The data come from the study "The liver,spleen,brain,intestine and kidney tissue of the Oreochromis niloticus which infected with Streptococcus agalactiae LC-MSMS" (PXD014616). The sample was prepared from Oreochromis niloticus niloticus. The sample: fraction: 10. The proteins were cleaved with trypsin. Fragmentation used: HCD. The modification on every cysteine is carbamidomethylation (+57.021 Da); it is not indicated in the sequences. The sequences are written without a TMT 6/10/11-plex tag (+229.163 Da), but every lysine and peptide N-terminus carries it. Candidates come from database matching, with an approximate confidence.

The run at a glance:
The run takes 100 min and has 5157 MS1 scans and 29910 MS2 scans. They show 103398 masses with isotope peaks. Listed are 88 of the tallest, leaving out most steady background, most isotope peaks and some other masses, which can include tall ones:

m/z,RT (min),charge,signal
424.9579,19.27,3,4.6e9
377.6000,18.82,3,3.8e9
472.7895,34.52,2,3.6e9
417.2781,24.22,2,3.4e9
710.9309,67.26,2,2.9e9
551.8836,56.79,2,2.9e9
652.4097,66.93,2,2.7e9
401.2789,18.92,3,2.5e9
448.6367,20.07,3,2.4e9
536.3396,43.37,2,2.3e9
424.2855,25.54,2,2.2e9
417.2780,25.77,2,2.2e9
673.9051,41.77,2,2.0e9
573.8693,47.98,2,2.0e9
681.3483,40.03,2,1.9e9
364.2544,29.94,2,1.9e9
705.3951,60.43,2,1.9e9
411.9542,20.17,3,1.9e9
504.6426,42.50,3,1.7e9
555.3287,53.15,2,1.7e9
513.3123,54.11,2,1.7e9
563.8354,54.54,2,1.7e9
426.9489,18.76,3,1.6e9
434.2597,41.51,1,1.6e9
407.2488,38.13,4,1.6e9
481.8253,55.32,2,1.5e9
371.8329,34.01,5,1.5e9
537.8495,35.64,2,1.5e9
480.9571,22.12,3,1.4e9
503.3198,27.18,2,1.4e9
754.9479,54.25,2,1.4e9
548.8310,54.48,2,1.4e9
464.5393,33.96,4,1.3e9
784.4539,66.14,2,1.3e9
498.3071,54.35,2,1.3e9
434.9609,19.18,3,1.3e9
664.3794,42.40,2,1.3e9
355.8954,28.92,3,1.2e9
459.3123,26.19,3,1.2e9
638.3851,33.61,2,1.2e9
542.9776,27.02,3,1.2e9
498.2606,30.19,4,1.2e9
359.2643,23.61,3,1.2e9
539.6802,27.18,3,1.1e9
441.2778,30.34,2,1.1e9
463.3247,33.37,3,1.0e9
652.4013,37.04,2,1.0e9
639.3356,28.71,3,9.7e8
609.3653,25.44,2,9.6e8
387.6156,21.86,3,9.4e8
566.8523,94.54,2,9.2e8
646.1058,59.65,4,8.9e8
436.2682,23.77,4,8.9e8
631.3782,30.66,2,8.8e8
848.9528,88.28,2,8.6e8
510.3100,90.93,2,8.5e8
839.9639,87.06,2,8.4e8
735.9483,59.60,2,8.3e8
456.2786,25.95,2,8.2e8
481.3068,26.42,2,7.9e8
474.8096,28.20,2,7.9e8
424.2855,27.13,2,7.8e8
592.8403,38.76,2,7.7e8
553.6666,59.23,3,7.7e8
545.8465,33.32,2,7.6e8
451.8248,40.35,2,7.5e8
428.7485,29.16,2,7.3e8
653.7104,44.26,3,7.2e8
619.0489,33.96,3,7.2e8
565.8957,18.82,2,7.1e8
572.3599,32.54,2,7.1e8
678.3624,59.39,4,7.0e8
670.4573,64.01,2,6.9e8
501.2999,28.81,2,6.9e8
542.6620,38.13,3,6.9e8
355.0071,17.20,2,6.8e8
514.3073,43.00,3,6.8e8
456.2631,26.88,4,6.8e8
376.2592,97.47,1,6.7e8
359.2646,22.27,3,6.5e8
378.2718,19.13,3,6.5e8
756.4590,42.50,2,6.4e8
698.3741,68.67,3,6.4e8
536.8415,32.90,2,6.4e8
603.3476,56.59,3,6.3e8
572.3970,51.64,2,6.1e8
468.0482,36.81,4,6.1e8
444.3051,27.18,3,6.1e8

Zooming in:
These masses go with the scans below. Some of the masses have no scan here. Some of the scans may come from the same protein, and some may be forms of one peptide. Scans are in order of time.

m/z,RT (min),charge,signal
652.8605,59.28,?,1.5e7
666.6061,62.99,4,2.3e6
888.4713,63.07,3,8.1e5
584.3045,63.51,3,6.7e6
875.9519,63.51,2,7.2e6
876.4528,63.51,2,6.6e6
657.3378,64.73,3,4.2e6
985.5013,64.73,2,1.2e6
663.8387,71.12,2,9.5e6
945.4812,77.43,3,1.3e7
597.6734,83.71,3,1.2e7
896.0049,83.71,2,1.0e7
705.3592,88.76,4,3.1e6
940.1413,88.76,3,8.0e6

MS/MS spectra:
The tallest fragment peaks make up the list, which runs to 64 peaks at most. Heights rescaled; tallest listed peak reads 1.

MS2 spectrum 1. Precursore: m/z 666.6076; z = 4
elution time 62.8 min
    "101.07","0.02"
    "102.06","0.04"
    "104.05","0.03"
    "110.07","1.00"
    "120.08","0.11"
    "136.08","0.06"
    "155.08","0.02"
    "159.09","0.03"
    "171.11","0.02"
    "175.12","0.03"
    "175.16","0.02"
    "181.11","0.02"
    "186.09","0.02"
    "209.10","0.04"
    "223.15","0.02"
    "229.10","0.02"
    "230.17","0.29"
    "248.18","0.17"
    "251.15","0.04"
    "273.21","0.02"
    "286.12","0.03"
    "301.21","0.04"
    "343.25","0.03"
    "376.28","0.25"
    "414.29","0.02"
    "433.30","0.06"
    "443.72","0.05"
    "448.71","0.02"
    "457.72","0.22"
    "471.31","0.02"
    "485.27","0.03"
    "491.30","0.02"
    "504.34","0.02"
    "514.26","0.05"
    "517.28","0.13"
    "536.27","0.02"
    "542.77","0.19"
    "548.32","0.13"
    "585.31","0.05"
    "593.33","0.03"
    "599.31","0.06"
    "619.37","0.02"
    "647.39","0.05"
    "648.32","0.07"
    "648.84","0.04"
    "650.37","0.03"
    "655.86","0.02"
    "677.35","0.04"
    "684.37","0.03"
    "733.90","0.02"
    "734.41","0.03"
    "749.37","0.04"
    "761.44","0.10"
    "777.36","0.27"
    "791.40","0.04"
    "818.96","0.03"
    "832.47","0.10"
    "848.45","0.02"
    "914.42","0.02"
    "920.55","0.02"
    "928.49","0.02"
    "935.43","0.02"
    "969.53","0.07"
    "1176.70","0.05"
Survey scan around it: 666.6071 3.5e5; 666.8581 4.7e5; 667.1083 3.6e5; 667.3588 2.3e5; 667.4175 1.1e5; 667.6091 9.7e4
Shortlist:
- TADMEHLGIVGPMIHANVGDK | near certain
Source protein: ferroxidase (CP, A0A669EL57)
Peaks accounted for:
imm. E 102.06
imm. M 104.05
imm. H 110.07
int GP 155.08
int LG 171.11
int HA-CO 181.11
int AN 186.09
int HA 209.10
int HL-CO 223.15
int PM 229.10
intact tag 230.17
int HL 251.15
int GPM 286.12
y_1 376.28
b_6-H2O++ 448.71
b_6++ 457.72
y_7++ 485.27
y_2 491.30
b_7++ 514.26
b_3 517.28
b_8++ 542.77
y_3 548.32
b_9++ 599.31
y_4 647.39
b_4 648.32
b_10++ 648.84
y_10++ 655.86
b_11++ 677.35
y_11++ 684.37
y_12++ 733.90
y_12++ isotope 734.41
a_5 749.37
y_5 761.44
b_5 777.36
b_13++ 791.40
y_14++ 818.96
y_6 832.47
b_6 914.42
y_7 969.53

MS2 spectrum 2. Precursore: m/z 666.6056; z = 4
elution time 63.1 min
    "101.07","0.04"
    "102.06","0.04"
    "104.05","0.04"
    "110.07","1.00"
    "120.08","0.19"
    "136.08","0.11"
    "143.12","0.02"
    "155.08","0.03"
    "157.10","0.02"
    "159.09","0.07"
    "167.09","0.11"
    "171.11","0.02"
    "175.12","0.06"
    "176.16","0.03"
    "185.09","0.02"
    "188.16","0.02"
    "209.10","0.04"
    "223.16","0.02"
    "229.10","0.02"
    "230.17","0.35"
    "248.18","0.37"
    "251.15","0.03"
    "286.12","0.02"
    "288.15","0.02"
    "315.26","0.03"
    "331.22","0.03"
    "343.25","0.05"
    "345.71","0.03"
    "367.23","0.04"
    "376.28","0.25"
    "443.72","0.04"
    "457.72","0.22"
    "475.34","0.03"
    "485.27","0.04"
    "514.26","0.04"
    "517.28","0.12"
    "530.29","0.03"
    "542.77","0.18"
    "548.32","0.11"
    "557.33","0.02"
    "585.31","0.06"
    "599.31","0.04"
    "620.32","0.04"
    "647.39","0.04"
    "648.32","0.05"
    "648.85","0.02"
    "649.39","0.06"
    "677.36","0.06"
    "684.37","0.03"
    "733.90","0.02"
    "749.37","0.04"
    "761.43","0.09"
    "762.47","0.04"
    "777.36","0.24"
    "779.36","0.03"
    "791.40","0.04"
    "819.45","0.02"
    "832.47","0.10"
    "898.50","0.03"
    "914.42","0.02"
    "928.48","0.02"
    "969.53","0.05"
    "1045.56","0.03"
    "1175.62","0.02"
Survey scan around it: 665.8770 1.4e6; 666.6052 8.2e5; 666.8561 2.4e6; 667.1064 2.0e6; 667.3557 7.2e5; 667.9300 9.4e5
The same precursor as scan 1 and at about the same time. The peaks in common include that scan's y_3, y_4, y_5, y_6, y_7, y_7++, y_11++ and y_12++.
Shortlist:
- TADMEHLGIVGPMIHANVGDK | near certain
Source protein: ferroxidase (CP, A0A669EL57)
Peaks accounted for:
imm. E 102.06
imm. M 104.05
imm. H 110.07
int LG-CO 143.12
int GP 155.08
int VG 157.10
int LG 171.11
int HA 209.10
int HL-CO 223.16
int PM 229.10
intact tag 230.17
int HL 251.15
int GPM 286.12
b_1 331.22
y_1 376.28
b_6++ 457.72
y_7++ 485.27
b_7++ 514.26
b_3 517.28
b_8++ 542.77
y_3 548.32
b_9++ 599.31
a_4 620.32
y_4 647.39
b_4 648.32
b_10++ 648.85
b_11++ 677.36
y_11++ 684.37
y_12++ 733.90
a_5 749.37
y_5 761.43
b_5 777.36
b_13++ 791.40
y_6 832.47
b_6 914.42
y_7 969.53

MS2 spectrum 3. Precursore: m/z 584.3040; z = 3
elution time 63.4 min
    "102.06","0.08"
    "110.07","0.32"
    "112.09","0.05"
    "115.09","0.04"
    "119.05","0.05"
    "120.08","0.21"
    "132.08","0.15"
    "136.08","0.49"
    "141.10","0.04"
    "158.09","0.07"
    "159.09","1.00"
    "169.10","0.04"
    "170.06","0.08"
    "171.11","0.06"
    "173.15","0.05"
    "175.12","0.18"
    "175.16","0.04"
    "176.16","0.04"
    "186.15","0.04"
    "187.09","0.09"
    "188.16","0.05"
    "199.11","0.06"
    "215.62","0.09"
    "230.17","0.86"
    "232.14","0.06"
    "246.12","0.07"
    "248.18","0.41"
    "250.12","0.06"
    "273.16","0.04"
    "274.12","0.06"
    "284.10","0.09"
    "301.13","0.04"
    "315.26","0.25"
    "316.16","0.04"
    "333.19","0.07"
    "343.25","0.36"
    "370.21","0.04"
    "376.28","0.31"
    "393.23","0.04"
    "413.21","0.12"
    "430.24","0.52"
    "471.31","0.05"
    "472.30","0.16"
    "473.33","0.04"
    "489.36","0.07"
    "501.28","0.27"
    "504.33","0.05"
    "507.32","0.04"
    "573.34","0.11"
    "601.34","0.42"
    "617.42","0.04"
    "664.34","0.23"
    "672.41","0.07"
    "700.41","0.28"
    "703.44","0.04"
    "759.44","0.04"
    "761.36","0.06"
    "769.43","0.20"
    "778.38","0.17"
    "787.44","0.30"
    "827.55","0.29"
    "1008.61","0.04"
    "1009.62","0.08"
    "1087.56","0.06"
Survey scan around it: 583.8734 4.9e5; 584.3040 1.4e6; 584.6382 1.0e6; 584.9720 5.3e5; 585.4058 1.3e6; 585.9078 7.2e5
Shortlist:
- IEEVSWNYAPTGR | near certain
Source protein: ferroxidase (CP, A0A669EL57)
Peaks accounted for:
imm. E 102.06
imm. R-NH3 112.09
imm. Y 136.08
int AP-CO 141.10
y_1-NH3 158.09
imm. W 159.09
int AP 169.10
int PT-CO 171.11
y_1 175.12
int PT 199.11
y_4++ 215.62
intact tag 230.17
y_2 232.14
int SW-CO 246.12
int SW 274.12
int WN 301.13
a_1 315.26
y_3-NH3 316.16
y_3 333.19
b_1 343.25
y_4-NH3 413.21
y_4 430.24
b_2 472.30
y_5 501.28
a_3 573.34
b_3 601.34
y_6 664.34
a_4 672.41
b_4 700.41
a_5 759.44
y_7-NH3 761.36
b_5-H2O 769.43
y_7 778.38
b_5 787.44
b_7 1087.56

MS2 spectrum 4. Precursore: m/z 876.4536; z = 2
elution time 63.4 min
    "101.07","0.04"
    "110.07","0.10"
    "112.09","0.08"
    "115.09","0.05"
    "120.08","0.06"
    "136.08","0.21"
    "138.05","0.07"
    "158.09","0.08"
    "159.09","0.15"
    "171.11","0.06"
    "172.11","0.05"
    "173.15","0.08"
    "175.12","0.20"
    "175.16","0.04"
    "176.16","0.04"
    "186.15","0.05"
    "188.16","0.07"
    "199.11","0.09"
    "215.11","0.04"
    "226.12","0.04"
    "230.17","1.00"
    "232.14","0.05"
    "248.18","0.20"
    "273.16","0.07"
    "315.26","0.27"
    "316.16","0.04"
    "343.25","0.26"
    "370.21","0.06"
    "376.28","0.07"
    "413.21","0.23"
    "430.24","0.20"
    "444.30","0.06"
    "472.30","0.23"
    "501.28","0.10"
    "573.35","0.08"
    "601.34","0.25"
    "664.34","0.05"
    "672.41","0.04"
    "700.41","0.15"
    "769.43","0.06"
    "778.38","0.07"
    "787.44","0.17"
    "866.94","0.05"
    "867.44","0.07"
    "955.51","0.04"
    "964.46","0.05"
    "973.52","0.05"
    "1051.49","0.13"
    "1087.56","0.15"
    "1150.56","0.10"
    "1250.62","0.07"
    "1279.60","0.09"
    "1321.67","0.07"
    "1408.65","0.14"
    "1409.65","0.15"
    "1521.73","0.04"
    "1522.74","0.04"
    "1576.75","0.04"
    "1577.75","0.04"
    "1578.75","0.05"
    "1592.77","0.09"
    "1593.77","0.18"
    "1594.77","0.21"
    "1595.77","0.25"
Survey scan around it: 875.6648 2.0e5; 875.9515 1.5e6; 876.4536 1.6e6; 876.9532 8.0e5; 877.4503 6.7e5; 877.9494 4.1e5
Shortlist:
- IEEVSWNYAPTGR with an M+1 precursor | near certain
Source protein: ferroxidase (CP, A0A669EL57)
Peaks accounted for:
imm. R-NH3 112.09
imm. Y 136.08
y_1-NH3 158.09
imm. W 159.09
int PT-CO 171.11
y_1 175.12
int PT 199.11
y_2-NH3 215.11
intact tag 230.17
y_2 232.14
a_1 315.26
y_3-NH3 316.16
b_1 343.25
y_4-NH3 413.21
y_4 430.24
a_2 444.30
b_2 472.30
y_5 501.28
a_3 573.35
b_3 601.34
y_6 664.34
a_4 672.41
b_4 700.41
b_5-H2O 769.43
y_7 778.38
b_5 787.44
precursor-H2O++ 866.94
precursor-NH3++ 867.44
b_6-H2O 955.51
y_8 964.46
b_6 973.52
y_9 1051.49
b_7 1087.56
y_10 1150.56
b_8 1250.62
y_11 1279.60
b_9 1321.67
y_12 1408.65
y_12 isotope 1409.65

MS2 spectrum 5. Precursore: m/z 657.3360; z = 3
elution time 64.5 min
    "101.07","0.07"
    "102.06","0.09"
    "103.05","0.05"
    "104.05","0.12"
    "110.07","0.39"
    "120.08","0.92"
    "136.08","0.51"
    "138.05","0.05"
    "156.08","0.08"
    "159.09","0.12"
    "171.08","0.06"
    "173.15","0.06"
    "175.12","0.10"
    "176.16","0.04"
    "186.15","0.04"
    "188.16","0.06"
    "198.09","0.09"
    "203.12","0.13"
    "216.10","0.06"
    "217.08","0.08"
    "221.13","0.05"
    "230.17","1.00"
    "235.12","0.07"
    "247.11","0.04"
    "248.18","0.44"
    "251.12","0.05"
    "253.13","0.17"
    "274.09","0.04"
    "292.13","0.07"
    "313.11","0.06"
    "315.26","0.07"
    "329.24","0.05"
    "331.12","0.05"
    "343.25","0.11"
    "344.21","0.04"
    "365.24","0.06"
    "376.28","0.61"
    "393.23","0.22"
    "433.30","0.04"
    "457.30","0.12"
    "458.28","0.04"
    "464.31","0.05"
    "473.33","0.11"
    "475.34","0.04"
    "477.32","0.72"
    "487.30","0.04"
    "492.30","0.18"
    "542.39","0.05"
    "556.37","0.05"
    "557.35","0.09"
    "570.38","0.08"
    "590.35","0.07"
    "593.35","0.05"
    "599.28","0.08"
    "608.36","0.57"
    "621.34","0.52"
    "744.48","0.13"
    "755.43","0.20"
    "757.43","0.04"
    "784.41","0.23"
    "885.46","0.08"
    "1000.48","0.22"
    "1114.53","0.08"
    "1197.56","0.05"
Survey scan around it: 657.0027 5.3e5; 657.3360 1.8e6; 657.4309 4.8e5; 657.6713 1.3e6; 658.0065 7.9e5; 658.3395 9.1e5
Shortlist:
- YVEYTDNTFMTK | near certain
Source protein: ferroxidase (CP, A0A669EL57)
Peaks accounted for:
imm. E 102.06
imm. M 104.05
imm. F 120.08
imm. Y 136.08
int NT-H2O 198.09
int NT 216.10
int TD 217.08
intact tag 230.17
int TDN-H2O 313.11
int TDN 331.12
a_1 365.24
y_1 376.28
b_1 393.23
a_2 464.31
y_2 477.32
b_2 492.30
y_3-H2O 590.35
a_3 593.35
y_3 608.36
b_3 621.34
y_4 755.43
b_4 784.41
b_5 885.46
b_6 1000.48
b_7 1114.53
b_8-H2O 1197.56

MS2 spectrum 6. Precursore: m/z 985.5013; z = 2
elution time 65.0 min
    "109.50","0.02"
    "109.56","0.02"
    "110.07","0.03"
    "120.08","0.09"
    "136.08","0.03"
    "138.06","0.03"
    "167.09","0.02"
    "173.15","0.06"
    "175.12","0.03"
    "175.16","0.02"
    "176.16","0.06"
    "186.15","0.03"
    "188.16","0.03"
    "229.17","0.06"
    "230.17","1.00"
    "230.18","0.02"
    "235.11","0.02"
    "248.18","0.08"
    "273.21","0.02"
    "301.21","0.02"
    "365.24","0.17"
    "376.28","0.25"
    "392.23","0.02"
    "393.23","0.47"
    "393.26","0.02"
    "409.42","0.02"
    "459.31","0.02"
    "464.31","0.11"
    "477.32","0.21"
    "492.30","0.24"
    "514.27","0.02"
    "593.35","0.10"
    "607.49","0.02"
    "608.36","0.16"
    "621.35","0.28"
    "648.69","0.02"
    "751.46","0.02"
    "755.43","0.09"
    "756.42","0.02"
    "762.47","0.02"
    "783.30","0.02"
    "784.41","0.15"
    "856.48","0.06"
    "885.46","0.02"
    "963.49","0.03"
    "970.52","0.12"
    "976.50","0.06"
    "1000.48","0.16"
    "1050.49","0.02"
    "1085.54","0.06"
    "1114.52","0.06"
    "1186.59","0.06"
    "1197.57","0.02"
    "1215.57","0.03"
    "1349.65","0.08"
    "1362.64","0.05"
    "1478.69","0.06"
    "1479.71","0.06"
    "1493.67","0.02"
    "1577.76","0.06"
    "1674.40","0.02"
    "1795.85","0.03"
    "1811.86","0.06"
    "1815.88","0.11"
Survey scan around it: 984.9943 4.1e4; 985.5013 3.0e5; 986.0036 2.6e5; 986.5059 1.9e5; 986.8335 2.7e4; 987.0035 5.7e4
Same neutral mass as scan 5, at another charge and at about the same time. Shared peaks include that scan's b_4, b_5, b_6, b_7, y_1, y_2, y_3 and y_4.
Shortlist:
- YVEYTDNTFMTK | near certain
Source protein: ferroxidase (CP, A0A669EL57)
Peaks accounted for:
imm. F 120.08
imm. Y 136.08
intact tag 230.17
a_1 365.24
y_1 376.28
b_1 393.23
y_2-H2O 459.31
a_2 464.31
y_2 477.32
b_2 492.30
a_3 593.35
y_3 608.36
b_3 621.35
y_4 755.43
a_4 756.42
b_4 784.41
y_5 856.48
b_5 885.46
y_6 970.52
precursor-H2O++ 976.50
b_6 1000.48
y_7 1085.54
b_7 1114.52
y_8 1186.59
b_8-H2O 1197.57
b_8 1215.57
y_9 1349.65
b_9 1362.64
y_10 1478.69
y_10 isotope 1479.71
b_10 1493.67
y_11 1577.76

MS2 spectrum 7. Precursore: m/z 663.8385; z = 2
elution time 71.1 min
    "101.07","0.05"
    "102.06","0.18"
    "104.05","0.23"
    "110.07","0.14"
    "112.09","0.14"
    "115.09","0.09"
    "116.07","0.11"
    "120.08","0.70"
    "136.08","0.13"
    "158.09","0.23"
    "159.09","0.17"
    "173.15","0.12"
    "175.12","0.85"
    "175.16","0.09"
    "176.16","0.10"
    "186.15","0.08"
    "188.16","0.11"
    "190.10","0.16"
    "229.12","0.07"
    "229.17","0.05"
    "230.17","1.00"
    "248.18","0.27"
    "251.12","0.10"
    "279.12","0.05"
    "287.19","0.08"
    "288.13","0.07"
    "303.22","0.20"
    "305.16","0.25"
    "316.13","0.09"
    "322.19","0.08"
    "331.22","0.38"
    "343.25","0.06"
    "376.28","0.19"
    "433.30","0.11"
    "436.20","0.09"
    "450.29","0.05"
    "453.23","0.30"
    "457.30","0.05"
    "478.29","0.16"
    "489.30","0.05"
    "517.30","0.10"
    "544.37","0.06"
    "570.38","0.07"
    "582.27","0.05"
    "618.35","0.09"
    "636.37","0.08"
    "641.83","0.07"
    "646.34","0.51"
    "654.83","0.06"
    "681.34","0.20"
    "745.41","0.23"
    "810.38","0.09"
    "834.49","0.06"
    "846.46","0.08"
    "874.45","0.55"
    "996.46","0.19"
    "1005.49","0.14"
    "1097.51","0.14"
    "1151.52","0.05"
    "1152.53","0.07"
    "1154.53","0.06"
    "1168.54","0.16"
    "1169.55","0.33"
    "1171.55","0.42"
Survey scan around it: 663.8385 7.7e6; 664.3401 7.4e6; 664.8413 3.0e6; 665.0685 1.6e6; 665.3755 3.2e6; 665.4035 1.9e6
Shortlist:
- TWEVEMFR | near certain
Source protein: ferroxidase (CP, A0A669EL57)
Peaks accounted for:
imm. E 102.06
imm. M 104.05
imm. R-NH3 112.09
imm. F 120.08
y_1-NH3 158.09
imm. W 159.09
y_1 175.12
int EV 229.12
intact tag 230.17
int MF-CO 251.12
int MF 279.12
int WE-CO 288.13
a_1 303.22
y_2-NH3 305.16
int WE 316.13
y_2 322.19
b_1 331.22
y_3-NH3 436.20
y_3 453.23
a_2 489.30
b_2 517.30
y_4 582.27
a_3 618.35
b_3 646.34
precursor-H2O++ 654.83
y_5 681.34
b_4 745.41
y_6 810.38
a_5 846.46
b_5 874.45
y_7 996.46
b_6 1005.49

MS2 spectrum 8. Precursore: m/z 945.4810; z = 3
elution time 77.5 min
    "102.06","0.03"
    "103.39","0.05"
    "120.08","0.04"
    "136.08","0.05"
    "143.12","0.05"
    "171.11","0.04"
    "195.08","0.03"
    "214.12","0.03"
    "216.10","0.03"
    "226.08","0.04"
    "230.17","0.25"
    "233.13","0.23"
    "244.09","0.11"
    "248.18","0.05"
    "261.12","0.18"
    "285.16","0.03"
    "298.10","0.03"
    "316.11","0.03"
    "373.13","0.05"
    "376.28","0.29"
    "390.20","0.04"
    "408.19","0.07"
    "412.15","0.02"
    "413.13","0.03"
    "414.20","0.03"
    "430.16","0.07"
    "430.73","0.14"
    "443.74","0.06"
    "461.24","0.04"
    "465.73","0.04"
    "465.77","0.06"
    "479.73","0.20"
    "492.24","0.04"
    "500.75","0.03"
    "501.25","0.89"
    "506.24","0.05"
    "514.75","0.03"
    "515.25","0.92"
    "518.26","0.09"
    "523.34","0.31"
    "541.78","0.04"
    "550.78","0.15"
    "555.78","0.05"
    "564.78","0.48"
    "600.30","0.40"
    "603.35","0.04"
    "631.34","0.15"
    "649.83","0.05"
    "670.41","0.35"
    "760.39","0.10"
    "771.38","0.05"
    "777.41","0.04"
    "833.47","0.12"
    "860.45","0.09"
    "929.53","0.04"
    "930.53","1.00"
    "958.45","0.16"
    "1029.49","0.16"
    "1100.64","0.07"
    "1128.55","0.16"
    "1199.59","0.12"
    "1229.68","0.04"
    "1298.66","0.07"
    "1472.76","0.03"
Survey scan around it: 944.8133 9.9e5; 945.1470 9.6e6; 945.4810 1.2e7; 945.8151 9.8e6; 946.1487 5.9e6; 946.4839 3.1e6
Shortlist:
- CAGLEM[Oxidation]DAVAVNEEGIPYFFK | near certain
Source protein: Hemopexin (hpxa, A0A669C9W7)
Peaks accounted for:
imm. E 102.06
imm. F 120.08
imm. Y 136.08
intact tag 230.17
int AVN 285.16
int EEG-H2O 298.10
int EEG 316.11
int NEE 373.13
y_1 376.28
b_1 390.20
int PYF 408.19
int AVNE 414.20
int NEEG 430.16
b_2 461.24
y_5++ 465.77
b_3 518.26
y_2 523.34
a_4 603.35
b_4 631.34
y_3 670.41
b_5 760.39
y_11-H2O++ 777.41
y_4 833.47
y_5 930.53
b_7-CH4SO 958.45
b_8-CH4SO 1029.49
y_7 1100.64
b_9-CH4SO 1128.55
b_10-CH4SO 1199.59
y_8 1229.68
b_11-CH4SO 1298.66
y_10 1472.76

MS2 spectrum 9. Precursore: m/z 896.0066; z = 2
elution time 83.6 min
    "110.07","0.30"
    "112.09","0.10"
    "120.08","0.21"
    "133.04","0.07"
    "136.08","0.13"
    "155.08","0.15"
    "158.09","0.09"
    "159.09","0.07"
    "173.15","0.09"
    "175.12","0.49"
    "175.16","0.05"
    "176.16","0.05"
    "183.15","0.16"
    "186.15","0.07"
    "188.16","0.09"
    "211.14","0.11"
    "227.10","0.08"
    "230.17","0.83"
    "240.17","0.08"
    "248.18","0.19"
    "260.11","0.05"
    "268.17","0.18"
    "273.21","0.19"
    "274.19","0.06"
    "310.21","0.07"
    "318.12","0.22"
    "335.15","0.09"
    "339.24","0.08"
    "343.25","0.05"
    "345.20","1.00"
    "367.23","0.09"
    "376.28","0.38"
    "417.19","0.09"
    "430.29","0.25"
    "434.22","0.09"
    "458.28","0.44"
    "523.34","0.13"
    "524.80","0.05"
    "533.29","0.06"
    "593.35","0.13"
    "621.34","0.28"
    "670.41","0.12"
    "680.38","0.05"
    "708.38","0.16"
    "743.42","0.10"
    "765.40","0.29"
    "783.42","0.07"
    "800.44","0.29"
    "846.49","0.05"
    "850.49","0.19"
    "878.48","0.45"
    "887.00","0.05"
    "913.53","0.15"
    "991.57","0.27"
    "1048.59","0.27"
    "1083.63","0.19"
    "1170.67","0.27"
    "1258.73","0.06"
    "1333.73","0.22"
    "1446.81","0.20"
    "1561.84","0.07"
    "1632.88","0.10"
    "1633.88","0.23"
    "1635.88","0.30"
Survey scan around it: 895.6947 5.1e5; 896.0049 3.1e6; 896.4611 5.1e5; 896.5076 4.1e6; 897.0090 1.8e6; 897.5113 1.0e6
Shortlist:
- DLYSGLIGPLVVCR | near certain
Source protein: ferroxidase (CP, A0A669EL57)
Peaks accounted for:
imm. R-NH3 112.09
imm. C(cam) 133.04
imm. Y 136.08
int GP 155.08
y_1-NH3 158.09
y_1 175.12
int PL-CO 183.15
int PL 211.14
intact tag 230.17
int VC 260.11
int IGP 268.17
int PLV 310.21
y_2-NH3 318.12
y_2 335.15
b_1 345.20
int GPLV 367.23
y_3-NH3 417.19
a_2 430.29
y_3 434.22
b_2 458.28
y_4 533.29
a_3 593.35
b_3 621.34
a_4 680.38
b_4 708.38
y_6 743.42
b_5 765.40
y_7-NH3 783.42
y_7 800.44
a_6 850.49
b_6 878.48
precursor-H2O++ 887.00
y_8 913.53
b_7 991.57
b_8 1048.59
y_10 1083.63
y_11 1170.67
b_10 1258.73
y_12 1333.73
y_13 1446.81

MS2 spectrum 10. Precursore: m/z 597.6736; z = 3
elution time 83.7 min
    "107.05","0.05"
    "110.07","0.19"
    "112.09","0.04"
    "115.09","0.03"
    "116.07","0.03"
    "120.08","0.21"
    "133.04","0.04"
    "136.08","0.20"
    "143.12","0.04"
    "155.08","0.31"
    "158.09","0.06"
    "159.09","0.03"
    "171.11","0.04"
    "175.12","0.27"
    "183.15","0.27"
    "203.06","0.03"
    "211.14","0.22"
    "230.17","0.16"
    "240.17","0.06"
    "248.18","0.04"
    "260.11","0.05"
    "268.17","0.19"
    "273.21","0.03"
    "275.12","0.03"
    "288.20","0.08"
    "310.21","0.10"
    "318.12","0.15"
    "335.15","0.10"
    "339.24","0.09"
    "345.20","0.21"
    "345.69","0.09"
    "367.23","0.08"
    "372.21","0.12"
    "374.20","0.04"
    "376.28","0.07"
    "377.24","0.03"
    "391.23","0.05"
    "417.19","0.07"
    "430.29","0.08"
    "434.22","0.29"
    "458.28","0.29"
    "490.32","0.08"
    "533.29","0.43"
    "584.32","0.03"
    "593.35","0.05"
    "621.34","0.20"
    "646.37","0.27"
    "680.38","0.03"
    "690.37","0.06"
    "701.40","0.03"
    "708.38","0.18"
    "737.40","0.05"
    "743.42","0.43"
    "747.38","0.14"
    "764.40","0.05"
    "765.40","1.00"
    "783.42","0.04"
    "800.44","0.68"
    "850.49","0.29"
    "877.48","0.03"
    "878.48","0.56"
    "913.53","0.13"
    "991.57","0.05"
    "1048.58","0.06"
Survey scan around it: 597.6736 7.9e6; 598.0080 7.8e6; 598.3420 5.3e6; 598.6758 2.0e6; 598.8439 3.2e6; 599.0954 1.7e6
The same neutral mass as scan 9, at another charge and at about the same time. Recurring here: scan 9's b_8, y_1, y_2, y_3, y_4, y_6, y_7 and y_8.
Shortlist:
- DLYSGLIGPLVVCR | near certain
Source protein: ferroxidase (CP, A0A669EL57)
Peaks accounted for:
imm. R-NH3 112.09
imm. C(cam) 133.04
imm. Y 136.08
int GL-CO 143.12
int GP 155.08
y_1-NH3 158.09
int GL 171.11
y_1 175.12
int PL-CO 183.15
int PL 211.14
intact tag 230.17
int VC 260.11
int IGP 268.17
int PLV 310.21
y_2-NH3 318.12
y_2 335.15
b_1 345.20
int GPLV 367.23
y_6++ 372.21
y_3-NH3 417.19
a_2 430.29
y_3 434.22
b_2 458.28
y_4 533.29
a_3 593.35
b_3 621.34
y_5 646.37
a_4 680.38
b_4-H2O 690.37
b_4 708.38
a_5 737.40
y_6 743.42
b_5-H2O 747.38
b_5 765.40
y_7-NH3 783.42
y_7 800.44
a_6 850.49
b_6 878.48
y_8 913.53
b_7 991.57
b_8 1048.58

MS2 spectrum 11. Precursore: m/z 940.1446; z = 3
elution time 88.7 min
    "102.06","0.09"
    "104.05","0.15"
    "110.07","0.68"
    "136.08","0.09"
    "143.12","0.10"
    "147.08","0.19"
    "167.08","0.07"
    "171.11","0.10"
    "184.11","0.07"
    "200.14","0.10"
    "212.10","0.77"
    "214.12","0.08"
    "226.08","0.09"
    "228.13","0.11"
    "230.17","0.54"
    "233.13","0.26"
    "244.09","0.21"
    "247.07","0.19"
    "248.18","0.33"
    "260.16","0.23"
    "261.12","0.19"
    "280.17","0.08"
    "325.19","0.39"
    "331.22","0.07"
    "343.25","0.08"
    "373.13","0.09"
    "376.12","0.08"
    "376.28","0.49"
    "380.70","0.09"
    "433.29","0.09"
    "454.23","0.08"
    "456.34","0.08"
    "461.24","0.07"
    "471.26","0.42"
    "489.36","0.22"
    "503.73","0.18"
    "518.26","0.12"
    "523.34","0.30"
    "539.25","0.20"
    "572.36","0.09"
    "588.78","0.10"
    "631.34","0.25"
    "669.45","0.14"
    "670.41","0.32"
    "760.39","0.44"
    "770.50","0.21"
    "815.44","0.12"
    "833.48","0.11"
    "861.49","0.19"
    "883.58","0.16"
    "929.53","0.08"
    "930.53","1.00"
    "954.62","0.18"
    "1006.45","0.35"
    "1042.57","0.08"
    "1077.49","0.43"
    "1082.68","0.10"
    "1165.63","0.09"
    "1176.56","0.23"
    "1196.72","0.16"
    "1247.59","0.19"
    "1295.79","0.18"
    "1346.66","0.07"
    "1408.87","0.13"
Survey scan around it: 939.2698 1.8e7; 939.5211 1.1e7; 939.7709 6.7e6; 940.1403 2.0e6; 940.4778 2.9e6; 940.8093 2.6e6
Compared with scan 8, this peptide measures about 16.01 Da lighter. The peaks in common include that scan's b_3, b_4, b_5, y_1, y_2, y_3, y_4 and y_5.
Shortlist:
- CAGLEMDAVAVNEEGIPYFFK | near certain
Source protein: Hemopexin (hpxa, A0A669C9W7)
Peaks accounted for:
imm. E 102.06
imm. M 104.05
imm. Y 136.08
intact tag 230.17
int NEE 373.13
int EMD 376.12
y_1 376.28
b_2 461.24
b_3 518.26
y_2 523.34
b_4 631.34
y_3 670.41
b_5 760.39
y_4 833.48
y_5 930.53
b_7 1006.45
b_8 1077.49
b_9 1176.56
b_10 1247.59
b_11 1346.66

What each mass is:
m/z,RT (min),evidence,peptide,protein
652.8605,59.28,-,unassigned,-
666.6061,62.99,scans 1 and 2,TADMEHLGIVGPMIHANVGDK,ferroxidase (A0A669EL57)
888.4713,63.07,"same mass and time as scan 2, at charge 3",TADMEHLGIVGPMIHANVGDK,ferroxidase (A0A669EL57)
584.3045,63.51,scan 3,IEEVSWNYAPTGR,ferroxidase (A0A669EL57)
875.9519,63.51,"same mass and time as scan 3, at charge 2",IEEVSWNYAPTGR,ferroxidase (A0A669EL57)
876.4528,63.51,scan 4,IEEVSWNYAPTGR with an M+1 precursor,ferroxidase (A0A669EL57)
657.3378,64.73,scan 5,YVEYTDNTFMTK,ferroxidase (A0A669EL57)
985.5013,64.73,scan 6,YVEYTDNTFMTK,ferroxidase (A0A669EL57)
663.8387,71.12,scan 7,TWEVEMFR,ferroxidase (A0A669EL57)
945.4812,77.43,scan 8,CAGLEM[Oxidation]DAVAVNEEGIPYFFK,hpxa
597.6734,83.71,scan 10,DLYSGLIGPLVVCR,ferroxidase (A0A669EL57)
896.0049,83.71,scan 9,DLYSGLIGPLVVCR,ferroxidase (A0A669EL57)
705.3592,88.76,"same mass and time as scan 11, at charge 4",CAGLEMDAVAVNEEGIPYFFK,hpxa
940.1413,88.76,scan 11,CAGLEMDAVAVNEEGIPYFFK,hpxa

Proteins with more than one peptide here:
- Scans 1, 2, 3, 4, 5, 6, 7, 9 and 10: 5 peptides of ferroxidase (CP, A0A669EL57). These scans cover residues 30-42, 420-431, 733-740, 781-801 and 867-880 of its 1080 residues.